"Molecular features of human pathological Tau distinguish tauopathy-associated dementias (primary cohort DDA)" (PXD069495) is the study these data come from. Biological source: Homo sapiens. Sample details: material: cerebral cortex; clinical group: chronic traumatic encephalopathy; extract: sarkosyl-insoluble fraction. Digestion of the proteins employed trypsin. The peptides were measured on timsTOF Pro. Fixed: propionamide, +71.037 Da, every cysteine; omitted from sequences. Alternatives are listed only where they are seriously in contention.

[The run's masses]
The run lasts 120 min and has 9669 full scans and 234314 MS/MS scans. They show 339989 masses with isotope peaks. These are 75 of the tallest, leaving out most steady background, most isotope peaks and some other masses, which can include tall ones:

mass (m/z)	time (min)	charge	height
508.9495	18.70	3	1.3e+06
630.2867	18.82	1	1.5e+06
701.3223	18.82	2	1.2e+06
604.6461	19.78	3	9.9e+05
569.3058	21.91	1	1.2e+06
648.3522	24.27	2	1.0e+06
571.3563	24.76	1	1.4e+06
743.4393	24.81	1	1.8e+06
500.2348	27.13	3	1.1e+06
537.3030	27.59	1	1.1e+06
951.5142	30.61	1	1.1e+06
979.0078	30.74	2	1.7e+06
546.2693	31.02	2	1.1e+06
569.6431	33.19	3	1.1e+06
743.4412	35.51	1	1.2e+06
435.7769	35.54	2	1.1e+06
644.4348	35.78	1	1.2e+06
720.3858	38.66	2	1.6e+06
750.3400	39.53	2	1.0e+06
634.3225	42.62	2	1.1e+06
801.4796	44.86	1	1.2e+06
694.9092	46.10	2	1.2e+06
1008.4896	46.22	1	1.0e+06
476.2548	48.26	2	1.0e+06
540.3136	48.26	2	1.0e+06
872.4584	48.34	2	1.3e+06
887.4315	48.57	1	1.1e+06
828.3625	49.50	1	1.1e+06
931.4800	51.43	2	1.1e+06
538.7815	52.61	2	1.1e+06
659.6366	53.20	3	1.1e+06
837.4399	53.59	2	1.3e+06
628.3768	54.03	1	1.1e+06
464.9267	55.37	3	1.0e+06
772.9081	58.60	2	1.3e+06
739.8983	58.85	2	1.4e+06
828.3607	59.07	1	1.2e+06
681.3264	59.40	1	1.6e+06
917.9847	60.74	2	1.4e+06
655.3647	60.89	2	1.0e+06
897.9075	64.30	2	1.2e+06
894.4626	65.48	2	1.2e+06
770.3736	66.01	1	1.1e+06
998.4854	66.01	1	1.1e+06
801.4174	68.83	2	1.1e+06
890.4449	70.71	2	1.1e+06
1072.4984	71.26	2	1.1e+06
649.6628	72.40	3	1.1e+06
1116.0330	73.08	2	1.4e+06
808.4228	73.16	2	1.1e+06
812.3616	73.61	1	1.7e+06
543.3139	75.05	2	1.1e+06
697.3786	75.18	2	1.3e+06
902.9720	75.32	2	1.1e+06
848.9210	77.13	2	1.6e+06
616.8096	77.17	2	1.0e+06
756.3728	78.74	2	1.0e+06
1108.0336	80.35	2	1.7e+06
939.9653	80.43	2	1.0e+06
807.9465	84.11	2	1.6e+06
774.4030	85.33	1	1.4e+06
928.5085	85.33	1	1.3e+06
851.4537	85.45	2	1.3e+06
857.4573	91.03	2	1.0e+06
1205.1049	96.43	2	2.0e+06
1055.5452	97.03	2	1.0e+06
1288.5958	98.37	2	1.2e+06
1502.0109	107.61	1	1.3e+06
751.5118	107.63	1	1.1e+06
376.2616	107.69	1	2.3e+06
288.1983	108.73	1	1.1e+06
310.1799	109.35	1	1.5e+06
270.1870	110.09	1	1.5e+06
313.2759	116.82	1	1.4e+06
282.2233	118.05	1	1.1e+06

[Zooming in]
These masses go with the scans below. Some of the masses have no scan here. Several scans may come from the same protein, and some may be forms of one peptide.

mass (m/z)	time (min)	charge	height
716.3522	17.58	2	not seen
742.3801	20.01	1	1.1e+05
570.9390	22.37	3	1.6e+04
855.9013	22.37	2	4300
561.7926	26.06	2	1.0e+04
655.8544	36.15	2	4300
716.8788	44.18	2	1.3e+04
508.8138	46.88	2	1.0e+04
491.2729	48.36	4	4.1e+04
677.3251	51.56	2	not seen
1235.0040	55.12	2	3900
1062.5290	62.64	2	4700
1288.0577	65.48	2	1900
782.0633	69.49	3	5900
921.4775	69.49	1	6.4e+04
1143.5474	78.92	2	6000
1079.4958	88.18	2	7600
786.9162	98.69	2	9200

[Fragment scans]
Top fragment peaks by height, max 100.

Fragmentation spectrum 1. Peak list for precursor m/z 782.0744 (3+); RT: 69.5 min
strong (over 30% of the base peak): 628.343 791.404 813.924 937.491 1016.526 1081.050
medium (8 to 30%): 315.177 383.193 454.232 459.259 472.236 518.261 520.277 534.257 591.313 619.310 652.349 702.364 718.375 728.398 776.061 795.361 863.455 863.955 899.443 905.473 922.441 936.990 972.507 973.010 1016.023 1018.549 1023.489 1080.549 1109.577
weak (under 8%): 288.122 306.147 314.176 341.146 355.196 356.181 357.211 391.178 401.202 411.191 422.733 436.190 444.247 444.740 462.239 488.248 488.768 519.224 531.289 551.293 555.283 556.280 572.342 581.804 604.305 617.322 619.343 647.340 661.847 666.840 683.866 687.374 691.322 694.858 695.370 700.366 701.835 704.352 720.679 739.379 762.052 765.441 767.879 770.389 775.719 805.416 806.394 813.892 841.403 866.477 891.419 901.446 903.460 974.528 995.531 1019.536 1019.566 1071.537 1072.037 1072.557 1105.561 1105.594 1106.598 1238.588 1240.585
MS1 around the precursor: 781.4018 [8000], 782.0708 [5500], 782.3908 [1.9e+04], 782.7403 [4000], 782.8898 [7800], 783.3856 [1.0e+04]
Fragment matches:
internal-SAF 306.147
b_3 314.176
y_3-NH3 355.196
b_4-H2O 383.193
b_4 401.202
a_5 444.247
b_5-H2O 454.232
y_4 459.259
b_5 472.236
internal-PYEK 518.261
y_5 572.342
a_6 591.313
b_6 619.310
y_11++ 619.343
b_12++ 666.840
y_12++ 683.866
y_6 687.374
b_7-H2O 700.366
b_7 718.375
internal-PYEKPL 728.398
p-H2O+++ 776.061
y_14-NH3++ 805.416
y_14++ 813.924
y_15++ 863.455
y_15++ isotope 863.955
y_8 899.443
y_16++ 936.990
y_16++ isotope 937.491
y_17++ 972.507
y_17++ isotope 973.010
y_18++ 1016.023
y_18++ isotope 1016.526
y_19-H2O++ 1071.537
y_19-NH3++ 1072.037
y_19++ 1080.549
y_19++ isotope 1081.050
y_10 1109.577
Peptide matches:
  ALESAFVPYEKPLPDDISPQK (0.99)
From: Protein piccolo (PCLO, Q9Y6V0)

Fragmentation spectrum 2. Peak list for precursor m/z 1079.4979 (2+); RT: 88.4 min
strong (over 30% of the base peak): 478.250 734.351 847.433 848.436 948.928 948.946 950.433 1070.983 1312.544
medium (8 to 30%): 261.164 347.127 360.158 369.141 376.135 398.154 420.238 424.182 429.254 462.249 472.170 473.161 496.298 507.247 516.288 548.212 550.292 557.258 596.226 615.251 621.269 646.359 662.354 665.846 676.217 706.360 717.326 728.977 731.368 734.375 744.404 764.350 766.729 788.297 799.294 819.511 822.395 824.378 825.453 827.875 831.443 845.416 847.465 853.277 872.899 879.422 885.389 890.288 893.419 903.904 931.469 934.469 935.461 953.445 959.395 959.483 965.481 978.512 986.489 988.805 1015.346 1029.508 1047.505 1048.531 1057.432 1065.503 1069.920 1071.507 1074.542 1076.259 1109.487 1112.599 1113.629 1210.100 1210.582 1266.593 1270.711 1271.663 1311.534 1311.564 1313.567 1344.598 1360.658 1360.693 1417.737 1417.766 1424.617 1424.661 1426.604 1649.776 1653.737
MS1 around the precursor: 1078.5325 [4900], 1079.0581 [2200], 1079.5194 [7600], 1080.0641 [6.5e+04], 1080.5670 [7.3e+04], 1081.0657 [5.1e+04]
Fragment matches:
internal-PFD 360.158
y_4 478.250
b_5 621.269
a_6 706.360
b_6-NH3 717.326
b_6 734.351
y_7 822.395
b_7 847.433
y_8 893.419
b_8 934.469
y_17++ 948.946
p-NH3++ 1070.983
y_10 1109.487
y_12 1311.564
y_13 1424.617
Peptide matches:
  FNPFDLISDSEASQEETTK (0.99)
From: Protein piccolo (PCLO, Q9Y6V0)

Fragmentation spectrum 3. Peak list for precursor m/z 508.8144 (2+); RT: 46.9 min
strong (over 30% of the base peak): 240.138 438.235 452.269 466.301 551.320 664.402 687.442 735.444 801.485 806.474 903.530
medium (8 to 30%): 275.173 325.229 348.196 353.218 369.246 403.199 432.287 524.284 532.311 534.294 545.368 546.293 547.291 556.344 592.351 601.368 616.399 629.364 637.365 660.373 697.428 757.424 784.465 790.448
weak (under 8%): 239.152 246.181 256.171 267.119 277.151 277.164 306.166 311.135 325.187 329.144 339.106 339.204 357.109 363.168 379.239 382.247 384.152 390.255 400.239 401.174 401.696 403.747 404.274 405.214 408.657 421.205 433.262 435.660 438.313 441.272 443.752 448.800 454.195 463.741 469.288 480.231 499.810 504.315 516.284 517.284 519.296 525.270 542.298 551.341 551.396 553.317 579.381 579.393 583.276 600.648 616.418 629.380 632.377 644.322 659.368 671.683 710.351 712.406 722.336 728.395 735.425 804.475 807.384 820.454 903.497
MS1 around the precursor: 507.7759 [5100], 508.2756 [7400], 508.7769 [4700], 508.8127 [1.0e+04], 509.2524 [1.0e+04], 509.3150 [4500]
Fragment matches:
y_2 275.173
b_4 353.218
y_7++ 403.747
internal-LYQ 405.214
y_3-NH3 421.205
y_3 438.235
y_8-NH3++ 443.752
y_8++ 452.269
b_5 466.301
p-H2O++ 499.810
y_4-NH3 534.294
y_4 551.320
b_6 579.381
internal-PAAILY 629.364
y_5 664.402
y_6 735.444
y_7 806.474
y_8 903.530
Peptide matches:
  LPAAILYQK (0.99)
From: Protein piccolo (PCLO, Q9Y6V0)

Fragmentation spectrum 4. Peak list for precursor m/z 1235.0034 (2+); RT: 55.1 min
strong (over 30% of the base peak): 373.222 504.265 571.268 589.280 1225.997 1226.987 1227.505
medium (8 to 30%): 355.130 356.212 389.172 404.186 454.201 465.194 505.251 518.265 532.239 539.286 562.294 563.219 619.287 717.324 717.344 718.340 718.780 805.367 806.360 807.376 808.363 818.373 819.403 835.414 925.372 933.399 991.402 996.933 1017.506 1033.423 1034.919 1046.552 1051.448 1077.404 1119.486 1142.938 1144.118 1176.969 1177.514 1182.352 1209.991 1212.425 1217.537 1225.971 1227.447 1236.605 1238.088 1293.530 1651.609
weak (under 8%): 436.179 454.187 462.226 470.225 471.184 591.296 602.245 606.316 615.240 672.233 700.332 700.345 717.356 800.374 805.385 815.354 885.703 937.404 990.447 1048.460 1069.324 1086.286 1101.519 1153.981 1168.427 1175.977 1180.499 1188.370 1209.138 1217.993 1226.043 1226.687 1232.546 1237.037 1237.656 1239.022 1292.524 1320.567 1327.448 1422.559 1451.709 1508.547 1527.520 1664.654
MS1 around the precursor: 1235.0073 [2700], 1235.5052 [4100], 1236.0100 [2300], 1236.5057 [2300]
Fragment matches:
y_3 373.222
y_4 504.265
b_6-H2O 571.268
b_6 589.280
y_5 619.287
b_7 717.344
b_8-H2O 800.374
y_6 805.367
b_8 818.373
b_9 933.399
b_10 1048.460
y_9 1177.514
p-H2O++ 1225.997
b_12 1292.524
y_13 1651.609
b_15 1664.654
Peptide matches:
  SVDTSVQTDDEDQDEWDMPTR (0.99)
From: Protein piccolo (PCLO, Q9Y6V0)

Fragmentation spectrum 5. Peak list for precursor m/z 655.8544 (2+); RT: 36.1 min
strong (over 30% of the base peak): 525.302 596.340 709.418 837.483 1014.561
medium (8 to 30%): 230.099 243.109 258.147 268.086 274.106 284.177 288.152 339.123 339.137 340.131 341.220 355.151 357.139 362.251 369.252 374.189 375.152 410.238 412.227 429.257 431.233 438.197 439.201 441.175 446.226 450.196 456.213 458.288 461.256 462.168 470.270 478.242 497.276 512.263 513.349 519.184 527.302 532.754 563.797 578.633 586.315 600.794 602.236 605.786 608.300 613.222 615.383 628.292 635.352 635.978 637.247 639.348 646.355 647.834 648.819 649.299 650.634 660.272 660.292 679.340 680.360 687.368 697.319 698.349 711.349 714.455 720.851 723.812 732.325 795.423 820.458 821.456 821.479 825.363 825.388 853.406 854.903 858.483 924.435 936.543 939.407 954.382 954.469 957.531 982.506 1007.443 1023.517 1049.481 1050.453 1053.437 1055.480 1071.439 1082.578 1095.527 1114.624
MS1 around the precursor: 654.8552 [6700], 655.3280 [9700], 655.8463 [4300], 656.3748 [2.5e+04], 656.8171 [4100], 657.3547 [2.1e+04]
Fragment matches:
b_3 274.106
y_3 341.220
b_4-H2O 357.139
b_4 375.152
y_4-H2O 410.238
b_5-H2O 456.213
y_5 525.302
y_6 596.340
b_7-NH3 698.349
y_7 709.418
y_8-NH3 820.458
y_8 837.483
y_9 936.543
Peptide matches:
  ADSTVQLAPSPPK (0.99)
From: Protein piccolo (PCLO, Q9Y6V0)

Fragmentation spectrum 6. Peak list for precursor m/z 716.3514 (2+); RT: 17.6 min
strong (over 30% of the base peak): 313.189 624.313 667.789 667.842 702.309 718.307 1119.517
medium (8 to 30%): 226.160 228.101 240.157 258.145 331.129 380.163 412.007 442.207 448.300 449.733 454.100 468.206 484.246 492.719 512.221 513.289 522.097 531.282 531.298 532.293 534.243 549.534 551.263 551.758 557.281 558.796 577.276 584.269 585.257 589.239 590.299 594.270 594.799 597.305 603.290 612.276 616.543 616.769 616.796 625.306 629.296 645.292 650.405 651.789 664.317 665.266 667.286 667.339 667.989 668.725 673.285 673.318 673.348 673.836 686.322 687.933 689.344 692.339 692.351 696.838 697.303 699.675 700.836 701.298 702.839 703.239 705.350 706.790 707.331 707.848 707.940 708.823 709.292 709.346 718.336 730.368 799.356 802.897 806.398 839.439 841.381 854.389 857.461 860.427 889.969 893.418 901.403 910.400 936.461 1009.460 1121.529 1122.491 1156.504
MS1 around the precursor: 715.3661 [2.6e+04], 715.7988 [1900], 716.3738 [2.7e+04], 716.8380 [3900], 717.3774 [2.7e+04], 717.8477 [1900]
Fragment matches:
b_3 313.189
b_8-H2O++ 442.207
y_4-H2O 513.289
y_4 531.298
y_9-H2O++ 551.263
y_9-NH3++ 551.758
y_10++ 624.313
y_11-NH3++ 664.317
y_5 705.350
p-NH3++ 707.848
b_7-H2O 709.346
y_6 806.398
y_7 893.418
b_8 901.403
y_9 1119.517
Peptide matches:
  SPKPESTCPLCK (0.99)
From: Protein piccolo (PCLO, Q9Y6V0)

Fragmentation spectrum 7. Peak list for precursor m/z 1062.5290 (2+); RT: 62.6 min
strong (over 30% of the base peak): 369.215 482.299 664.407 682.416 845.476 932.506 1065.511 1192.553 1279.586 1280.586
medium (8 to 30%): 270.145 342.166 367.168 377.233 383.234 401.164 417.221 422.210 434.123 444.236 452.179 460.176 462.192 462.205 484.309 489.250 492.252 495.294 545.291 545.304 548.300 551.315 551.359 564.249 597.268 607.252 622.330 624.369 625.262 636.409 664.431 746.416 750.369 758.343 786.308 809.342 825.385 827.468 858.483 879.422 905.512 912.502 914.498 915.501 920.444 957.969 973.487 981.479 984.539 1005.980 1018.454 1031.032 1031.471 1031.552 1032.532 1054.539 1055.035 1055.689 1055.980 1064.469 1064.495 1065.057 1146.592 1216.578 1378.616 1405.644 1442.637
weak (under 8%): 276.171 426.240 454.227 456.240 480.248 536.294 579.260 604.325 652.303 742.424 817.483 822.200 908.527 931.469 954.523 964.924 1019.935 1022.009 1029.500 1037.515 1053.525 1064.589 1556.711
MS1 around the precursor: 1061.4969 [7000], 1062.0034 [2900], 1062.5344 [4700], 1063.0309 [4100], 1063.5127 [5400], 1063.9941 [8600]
Fragment matches:
internal-PTA 270.145
internal-PTAV 369.215
b_4 383.234
internal-SPTD 401.164
y_3 422.210
b_5 482.299
b_6-H2O 551.315
y_5 622.330
b_7-H2O 664.407
b_7 682.416
y_6 750.369
a_8 817.483
b_8-H2O 827.468
b_8 845.476
y_7 879.422
b_9-H2O 914.498
b_9 932.506
y_18++ 1005.980
p-H2O++ 1053.525
y_10 1192.553
y_11 1279.586
y_11 isotope 1280.586
y_12 1442.637
Peptide matches:
  LPTAVSLYSPTDEQSIM(ox)QK (0.99)
From: Protein piccolo (PCLO, Q9Y6V0)

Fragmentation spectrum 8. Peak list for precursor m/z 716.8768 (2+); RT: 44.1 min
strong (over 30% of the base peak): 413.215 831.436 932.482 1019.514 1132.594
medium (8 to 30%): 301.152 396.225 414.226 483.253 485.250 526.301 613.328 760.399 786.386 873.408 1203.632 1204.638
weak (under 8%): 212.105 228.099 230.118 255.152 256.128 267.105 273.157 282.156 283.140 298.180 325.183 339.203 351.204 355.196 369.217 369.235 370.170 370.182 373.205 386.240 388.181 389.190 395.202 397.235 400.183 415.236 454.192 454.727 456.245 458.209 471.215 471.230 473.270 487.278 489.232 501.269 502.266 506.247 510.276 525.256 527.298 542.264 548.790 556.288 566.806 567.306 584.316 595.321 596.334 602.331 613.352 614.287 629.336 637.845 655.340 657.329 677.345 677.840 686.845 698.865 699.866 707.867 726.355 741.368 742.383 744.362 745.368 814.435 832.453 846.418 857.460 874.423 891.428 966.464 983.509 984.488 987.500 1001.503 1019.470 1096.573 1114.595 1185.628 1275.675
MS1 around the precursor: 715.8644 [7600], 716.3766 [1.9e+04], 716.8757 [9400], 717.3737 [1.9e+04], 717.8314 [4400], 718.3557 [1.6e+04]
Fragment matches:
b_3-H2O 212.105
b_3 230.118
a_4 273.157
b_4-H2O 283.140
b_4 301.152
y_3-H2O 395.202
b_5-H2O 396.225
y_3 413.215
a_6 473.270
b_6-H2O 483.253
internal-FSLH 485.250
b_6 501.269
y_4 526.301
y_10++ 566.806
y_5-H2O 595.321
y_11++ 602.331
y_5 613.328
y_12-NH3++ 629.336
y_12++ 637.845
b_8-H2O 655.340
p-H2O++ 707.867
y_6-H2O 742.383
y_6 760.399
y_7 831.436
y_8 932.482
y_9-H2O 1001.503
y_9 1019.514
y_10-H2O 1114.595
y_10 1132.594
y_11-H2O 1185.628
y_11 1203.632
Peptide matches:
  GTAALSTAFSLHEK (0.99)
From: Protein piccolo (PCLO, Q9Y6V0)

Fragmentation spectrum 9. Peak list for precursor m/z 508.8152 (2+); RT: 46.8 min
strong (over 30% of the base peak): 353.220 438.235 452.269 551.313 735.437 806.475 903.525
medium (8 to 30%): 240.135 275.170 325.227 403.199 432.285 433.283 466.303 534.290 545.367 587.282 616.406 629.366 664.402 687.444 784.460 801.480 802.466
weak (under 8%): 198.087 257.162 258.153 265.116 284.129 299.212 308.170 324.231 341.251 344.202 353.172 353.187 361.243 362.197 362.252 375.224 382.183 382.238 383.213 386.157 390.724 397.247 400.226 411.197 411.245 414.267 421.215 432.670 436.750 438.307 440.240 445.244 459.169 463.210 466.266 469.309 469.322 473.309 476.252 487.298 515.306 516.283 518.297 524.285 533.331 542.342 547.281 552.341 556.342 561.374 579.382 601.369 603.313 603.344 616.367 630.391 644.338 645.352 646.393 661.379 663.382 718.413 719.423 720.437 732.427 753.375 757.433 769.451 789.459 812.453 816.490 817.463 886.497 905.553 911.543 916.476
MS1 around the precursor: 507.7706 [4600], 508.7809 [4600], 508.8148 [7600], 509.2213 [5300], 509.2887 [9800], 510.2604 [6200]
The same precursor as scan 3 and at about the same time. Recurring here: that scan's y_2, y_3, y_4, y_5, y_6, y_7, y_8 and y_8++.
Fragment matches:
internal-PAA 240.135
y_2-H2O 257.162
y_2 275.170
b_4 353.220
y_3-NH3 421.215
y_3 438.235
a_5 438.307
y_8++ 452.269
b_5 466.303
internal-ILYQ 518.297
y_4-NH3 534.290
y_4 551.313
b_6-H2O 561.374
b_6 579.382
internal-PAAILY 629.366
y_5 664.402
y_6-NH3 718.413
y_6 735.437
y_7-NH3 789.459
y_7 806.475
y_8-NH3 886.497
y_8 903.525
Peptide matches:
  LPAAILYQK (0.99)
From: Protein piccolo (PCLO, Q9Y6V0)

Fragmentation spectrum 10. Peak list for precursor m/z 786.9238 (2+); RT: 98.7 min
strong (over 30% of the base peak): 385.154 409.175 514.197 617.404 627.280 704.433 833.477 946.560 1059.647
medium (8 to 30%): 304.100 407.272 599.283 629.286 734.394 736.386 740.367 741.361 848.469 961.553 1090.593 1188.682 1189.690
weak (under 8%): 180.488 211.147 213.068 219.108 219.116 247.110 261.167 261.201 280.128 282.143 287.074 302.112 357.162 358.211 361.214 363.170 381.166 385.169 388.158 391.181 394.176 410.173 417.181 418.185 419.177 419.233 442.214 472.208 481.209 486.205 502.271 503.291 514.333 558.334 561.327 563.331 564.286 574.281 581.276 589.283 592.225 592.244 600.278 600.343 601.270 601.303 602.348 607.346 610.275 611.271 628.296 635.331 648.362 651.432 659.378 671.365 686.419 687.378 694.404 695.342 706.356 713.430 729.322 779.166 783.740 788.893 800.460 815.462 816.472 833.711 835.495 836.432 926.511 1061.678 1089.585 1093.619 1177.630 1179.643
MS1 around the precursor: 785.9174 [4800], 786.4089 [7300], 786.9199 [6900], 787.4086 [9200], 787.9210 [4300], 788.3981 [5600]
Fragment matches:
a_3 357.162
internal-PLF 358.211
b_3 385.154
internal-CEI 417.181
a_4 486.205
b_4 514.197
a_5 599.283
y_5 617.404
b_5 627.280
y_6-H2O 686.419
y_6 704.433
b_6 740.367
y_7-H2O 815.462
y_7 833.477
y_8 946.560
y_9 1059.647
y_10 1188.682
y_10 isotope 1189.690
Peptide matches:
  (pyro)-QVCEIIESPLFLK (0.99)
From: COP9 signalosome complex subunit 6 (COPS6, Q7L5N1)

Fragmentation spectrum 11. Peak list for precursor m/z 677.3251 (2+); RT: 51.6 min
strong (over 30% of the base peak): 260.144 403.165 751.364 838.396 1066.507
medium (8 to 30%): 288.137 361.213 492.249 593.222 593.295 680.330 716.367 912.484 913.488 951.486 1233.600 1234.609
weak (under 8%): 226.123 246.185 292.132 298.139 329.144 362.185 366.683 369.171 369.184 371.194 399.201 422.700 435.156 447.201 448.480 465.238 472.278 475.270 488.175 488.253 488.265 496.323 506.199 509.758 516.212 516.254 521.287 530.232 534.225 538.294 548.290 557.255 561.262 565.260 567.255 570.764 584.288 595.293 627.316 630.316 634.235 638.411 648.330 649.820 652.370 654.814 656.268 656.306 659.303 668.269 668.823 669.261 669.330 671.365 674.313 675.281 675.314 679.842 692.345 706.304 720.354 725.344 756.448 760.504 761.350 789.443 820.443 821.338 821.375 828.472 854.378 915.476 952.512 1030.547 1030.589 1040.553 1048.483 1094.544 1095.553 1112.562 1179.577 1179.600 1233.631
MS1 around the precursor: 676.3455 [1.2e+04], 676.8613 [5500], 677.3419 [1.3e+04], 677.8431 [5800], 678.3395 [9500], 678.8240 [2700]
Fragment matches:
y_2 246.185
a_2 260.144
b_2 288.137
y_3 361.213
b_3 403.165
internal-STMD 435.156
a_4 488.253
y_4 492.249
b_4 516.254
y_5 593.295
b_6-H2O 656.306
b_6 674.313
y_6 680.330
y_7 751.364
b_7 761.350
y_8-NH3 821.375
y_8 838.396
y_9 951.486
y_10-H2O 1048.483
y_10 1066.507
y_11 1179.600
Peptide matches:
  CIDLSASTMDVK (0.99)
From: Protein piccolo (PCLO, Q9Y6V0)

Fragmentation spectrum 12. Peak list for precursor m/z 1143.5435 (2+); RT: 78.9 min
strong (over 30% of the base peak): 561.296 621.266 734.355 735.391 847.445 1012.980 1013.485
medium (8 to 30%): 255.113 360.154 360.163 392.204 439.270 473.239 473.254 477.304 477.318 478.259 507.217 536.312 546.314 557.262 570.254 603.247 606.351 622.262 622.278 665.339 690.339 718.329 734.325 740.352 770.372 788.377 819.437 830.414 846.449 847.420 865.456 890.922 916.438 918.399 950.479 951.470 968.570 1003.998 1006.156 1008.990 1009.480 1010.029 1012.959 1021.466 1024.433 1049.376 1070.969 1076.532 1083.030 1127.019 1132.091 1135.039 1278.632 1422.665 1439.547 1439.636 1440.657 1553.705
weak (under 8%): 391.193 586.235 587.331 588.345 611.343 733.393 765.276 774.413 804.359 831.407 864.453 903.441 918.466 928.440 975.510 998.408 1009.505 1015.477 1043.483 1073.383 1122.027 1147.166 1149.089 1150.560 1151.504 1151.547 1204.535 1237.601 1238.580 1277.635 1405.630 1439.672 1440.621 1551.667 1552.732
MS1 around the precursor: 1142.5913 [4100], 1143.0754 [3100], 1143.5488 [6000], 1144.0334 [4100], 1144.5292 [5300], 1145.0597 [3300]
Compared with scan 2, this peptide measures about 128.09 Da heavier. Shared peaks include scan 2's b_5, b_6 and b_7. Shifted by that mass: that scan's y_4 to 606.351 (y_5 here), y_7 to 950.479 (y_8 here), y_10 to 1237.601 (y_11 here), y_12 to 1439.636 (y_13 here), y_13 to 1552.732 (y_14 here).
Fragment matches:
internal-PFD 360.154
internal-PFDL 473.239
y_4 477.304
y_5-H2O 588.345
b_5-H2O 603.247
y_5 606.351
b_5 621.266
b_6 734.355
y_6 735.391
a_7 819.437
b_7-NH3 830.414
b_7 847.445
y_16++ 890.922
y_8 950.479
y_18-H2O++ 1003.998
y_18++ 1012.980
y_18++ isotope 1013.485
p-NH3++ 1135.039
y_10 1150.560
y_11 1237.601
b_13-H2O 1405.630
y_13 1439.636
b_14 1551.667
y_14 1552.732
Peptide matches:
  FNPFDLISDSEASQEETTKK (0.99)
From: Protein piccolo (PCLO, Q9Y6V0)

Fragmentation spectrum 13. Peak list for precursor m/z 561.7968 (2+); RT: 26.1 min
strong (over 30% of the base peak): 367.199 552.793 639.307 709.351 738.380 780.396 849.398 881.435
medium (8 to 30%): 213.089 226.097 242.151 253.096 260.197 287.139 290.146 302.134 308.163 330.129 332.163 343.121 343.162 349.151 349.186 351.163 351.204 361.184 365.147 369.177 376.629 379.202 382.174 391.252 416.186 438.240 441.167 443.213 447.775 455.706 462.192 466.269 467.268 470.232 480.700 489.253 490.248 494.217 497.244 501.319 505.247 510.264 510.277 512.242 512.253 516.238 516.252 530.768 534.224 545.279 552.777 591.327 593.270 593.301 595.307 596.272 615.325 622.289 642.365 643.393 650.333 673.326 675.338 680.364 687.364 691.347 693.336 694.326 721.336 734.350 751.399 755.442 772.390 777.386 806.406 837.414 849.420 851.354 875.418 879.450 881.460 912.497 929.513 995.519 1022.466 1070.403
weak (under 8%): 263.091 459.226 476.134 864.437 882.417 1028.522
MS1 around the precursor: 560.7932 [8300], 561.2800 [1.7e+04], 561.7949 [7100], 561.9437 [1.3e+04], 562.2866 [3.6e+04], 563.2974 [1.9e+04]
Fragment matches:
b_2 242.151
internal-NEV 343.162
y_3-H2O 349.186
y_3 367.199
y_4 466.269
y_9-NH3++ 489.253
b_5-H2O 510.264
p-H2O++ 552.793
y_5 595.307
b_6-H2O 639.307
y_6-H2O 691.347
y_6 709.351
b_7-H2O 738.380
y_7 780.396
y_8 881.435
Peptide matches:
  QITANEVYGK (0.99)
From: Protein piccolo (PCLO, Q9Y6V0)

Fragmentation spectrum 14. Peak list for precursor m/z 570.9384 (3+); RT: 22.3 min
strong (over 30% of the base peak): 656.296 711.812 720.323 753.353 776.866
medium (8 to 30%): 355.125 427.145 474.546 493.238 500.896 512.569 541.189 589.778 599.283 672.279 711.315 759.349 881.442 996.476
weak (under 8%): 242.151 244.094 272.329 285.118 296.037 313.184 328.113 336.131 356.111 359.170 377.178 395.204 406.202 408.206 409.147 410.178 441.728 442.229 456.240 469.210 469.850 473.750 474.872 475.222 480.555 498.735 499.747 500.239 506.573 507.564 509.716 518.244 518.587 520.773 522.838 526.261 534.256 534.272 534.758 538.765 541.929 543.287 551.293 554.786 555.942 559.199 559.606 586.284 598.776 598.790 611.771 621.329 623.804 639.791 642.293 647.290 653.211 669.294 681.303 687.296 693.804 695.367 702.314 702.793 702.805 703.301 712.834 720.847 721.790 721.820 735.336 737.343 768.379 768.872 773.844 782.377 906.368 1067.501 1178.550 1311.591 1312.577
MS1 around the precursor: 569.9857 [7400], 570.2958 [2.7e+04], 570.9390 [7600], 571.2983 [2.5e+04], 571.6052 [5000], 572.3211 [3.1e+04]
Fragment matches:
internal-QD 244.094
internal-ALQ 313.184
y_7++ 377.178
y_4 406.202
y_5-H2O 475.222
y_5 493.238
y_9++ 498.735
y_14+++ 518.244
y_10++ 534.256
y_10++ isotope 534.758
y_11-H2O++ 589.778
y_11++ 598.776
y_12-H2O++ 647.290
y_6 656.296
y_13-H2O++ 711.315
y_13-NH3++ 711.812
y_13++ 720.323
y_7-H2O 735.336
y_7 753.353
y_14++ 776.866
y_8 881.442
y_9 996.476
y_10 1067.501
y_11-H2O 1178.550
y_12 1311.591
Peptide matches:
  SALQDEADKPYSSGSR (0.99)
From: Protein piccolo (PCLO, Q9Y6V0)

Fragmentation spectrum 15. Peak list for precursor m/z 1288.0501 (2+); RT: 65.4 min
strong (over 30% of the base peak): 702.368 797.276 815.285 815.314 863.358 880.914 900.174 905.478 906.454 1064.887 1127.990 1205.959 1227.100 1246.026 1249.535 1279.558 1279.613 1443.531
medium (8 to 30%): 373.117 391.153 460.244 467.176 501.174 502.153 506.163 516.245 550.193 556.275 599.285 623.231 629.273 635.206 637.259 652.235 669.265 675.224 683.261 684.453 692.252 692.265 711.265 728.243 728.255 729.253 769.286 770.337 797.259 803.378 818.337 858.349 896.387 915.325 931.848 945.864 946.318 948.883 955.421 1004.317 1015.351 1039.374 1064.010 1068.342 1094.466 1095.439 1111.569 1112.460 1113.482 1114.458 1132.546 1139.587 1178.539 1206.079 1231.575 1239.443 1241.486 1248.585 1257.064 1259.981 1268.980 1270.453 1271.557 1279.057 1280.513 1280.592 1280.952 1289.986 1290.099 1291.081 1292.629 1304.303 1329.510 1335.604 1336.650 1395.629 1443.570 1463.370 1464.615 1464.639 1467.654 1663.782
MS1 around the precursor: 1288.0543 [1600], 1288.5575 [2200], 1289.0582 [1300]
Fragment matches:
y_4 460.244
internal-SEYS 467.176
internal-PSIESD 629.273
y_6 702.368
b_6 728.255
b_7-H2O 797.276
b_7 815.285
y_16++ 880.914
y_8 906.454
b_10-H2O 1094.466
b_10 1112.460
y_10 1132.546
b_11 1241.486
p-H2O++ 1279.057
p-NH3++ 1279.558
b_13 1443.570
y_15 1663.782
Peptide matches:
  SSCSEYSPSIESDPEGFEISPEK (0.90)
From: Protein piccolo (PCLO, Q9Y6V0)

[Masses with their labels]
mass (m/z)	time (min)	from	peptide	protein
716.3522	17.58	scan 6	SPKPESTCPLCK	PCLO
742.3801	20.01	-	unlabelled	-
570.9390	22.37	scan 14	SALQDEADKPYSSGSR	PCLO
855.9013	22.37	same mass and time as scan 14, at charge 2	SALQDEADKPYSSGSR	PCLO
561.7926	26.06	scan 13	QITANEVYGK	PCLO
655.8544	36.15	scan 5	ADSTVQLAPSPPK	PCLO
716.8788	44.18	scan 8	GTAALSTAFSLHEK	PCLO
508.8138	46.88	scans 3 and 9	LPAAILYQK	PCLO
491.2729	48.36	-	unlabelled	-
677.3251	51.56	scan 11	CIDLSASTMDVK	PCLO
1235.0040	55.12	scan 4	SVDTSVQTDDEDQDEWDMPTR	PCLO
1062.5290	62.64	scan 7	LPTAVSLYSPTDEQSIM(ox)QK	PCLO
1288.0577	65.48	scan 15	SSCSEYSPSIESDPEGFEISPEK	PCLO
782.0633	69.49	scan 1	ALESAFVPYEKPLPDDISPQK	PCLO
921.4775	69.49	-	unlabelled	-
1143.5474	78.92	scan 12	FNPFDLISDSEASQEETTKK	PCLO
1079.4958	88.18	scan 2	FNPFDLISDSEASQEETTK	PCLO
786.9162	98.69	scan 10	(pyro)-QVCEIIESPLFLK	COPS6

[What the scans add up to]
- Scans 1, 2, 3, 4, 5, 6, 7, 8, 9, 11, 12, 13, 14 and 15: 13 peptides of Protein piccolo (PCLO, Q9Y6V0). These scans cover residues 173-192, 1052-1063, 1854-1876, 1886-1904, 2744-2755, 2757-2766, 3467-3487, 3606-3618, 3635-3655, 4058-4071, 4179-4187 and 4273-4288 of its 5142 residues.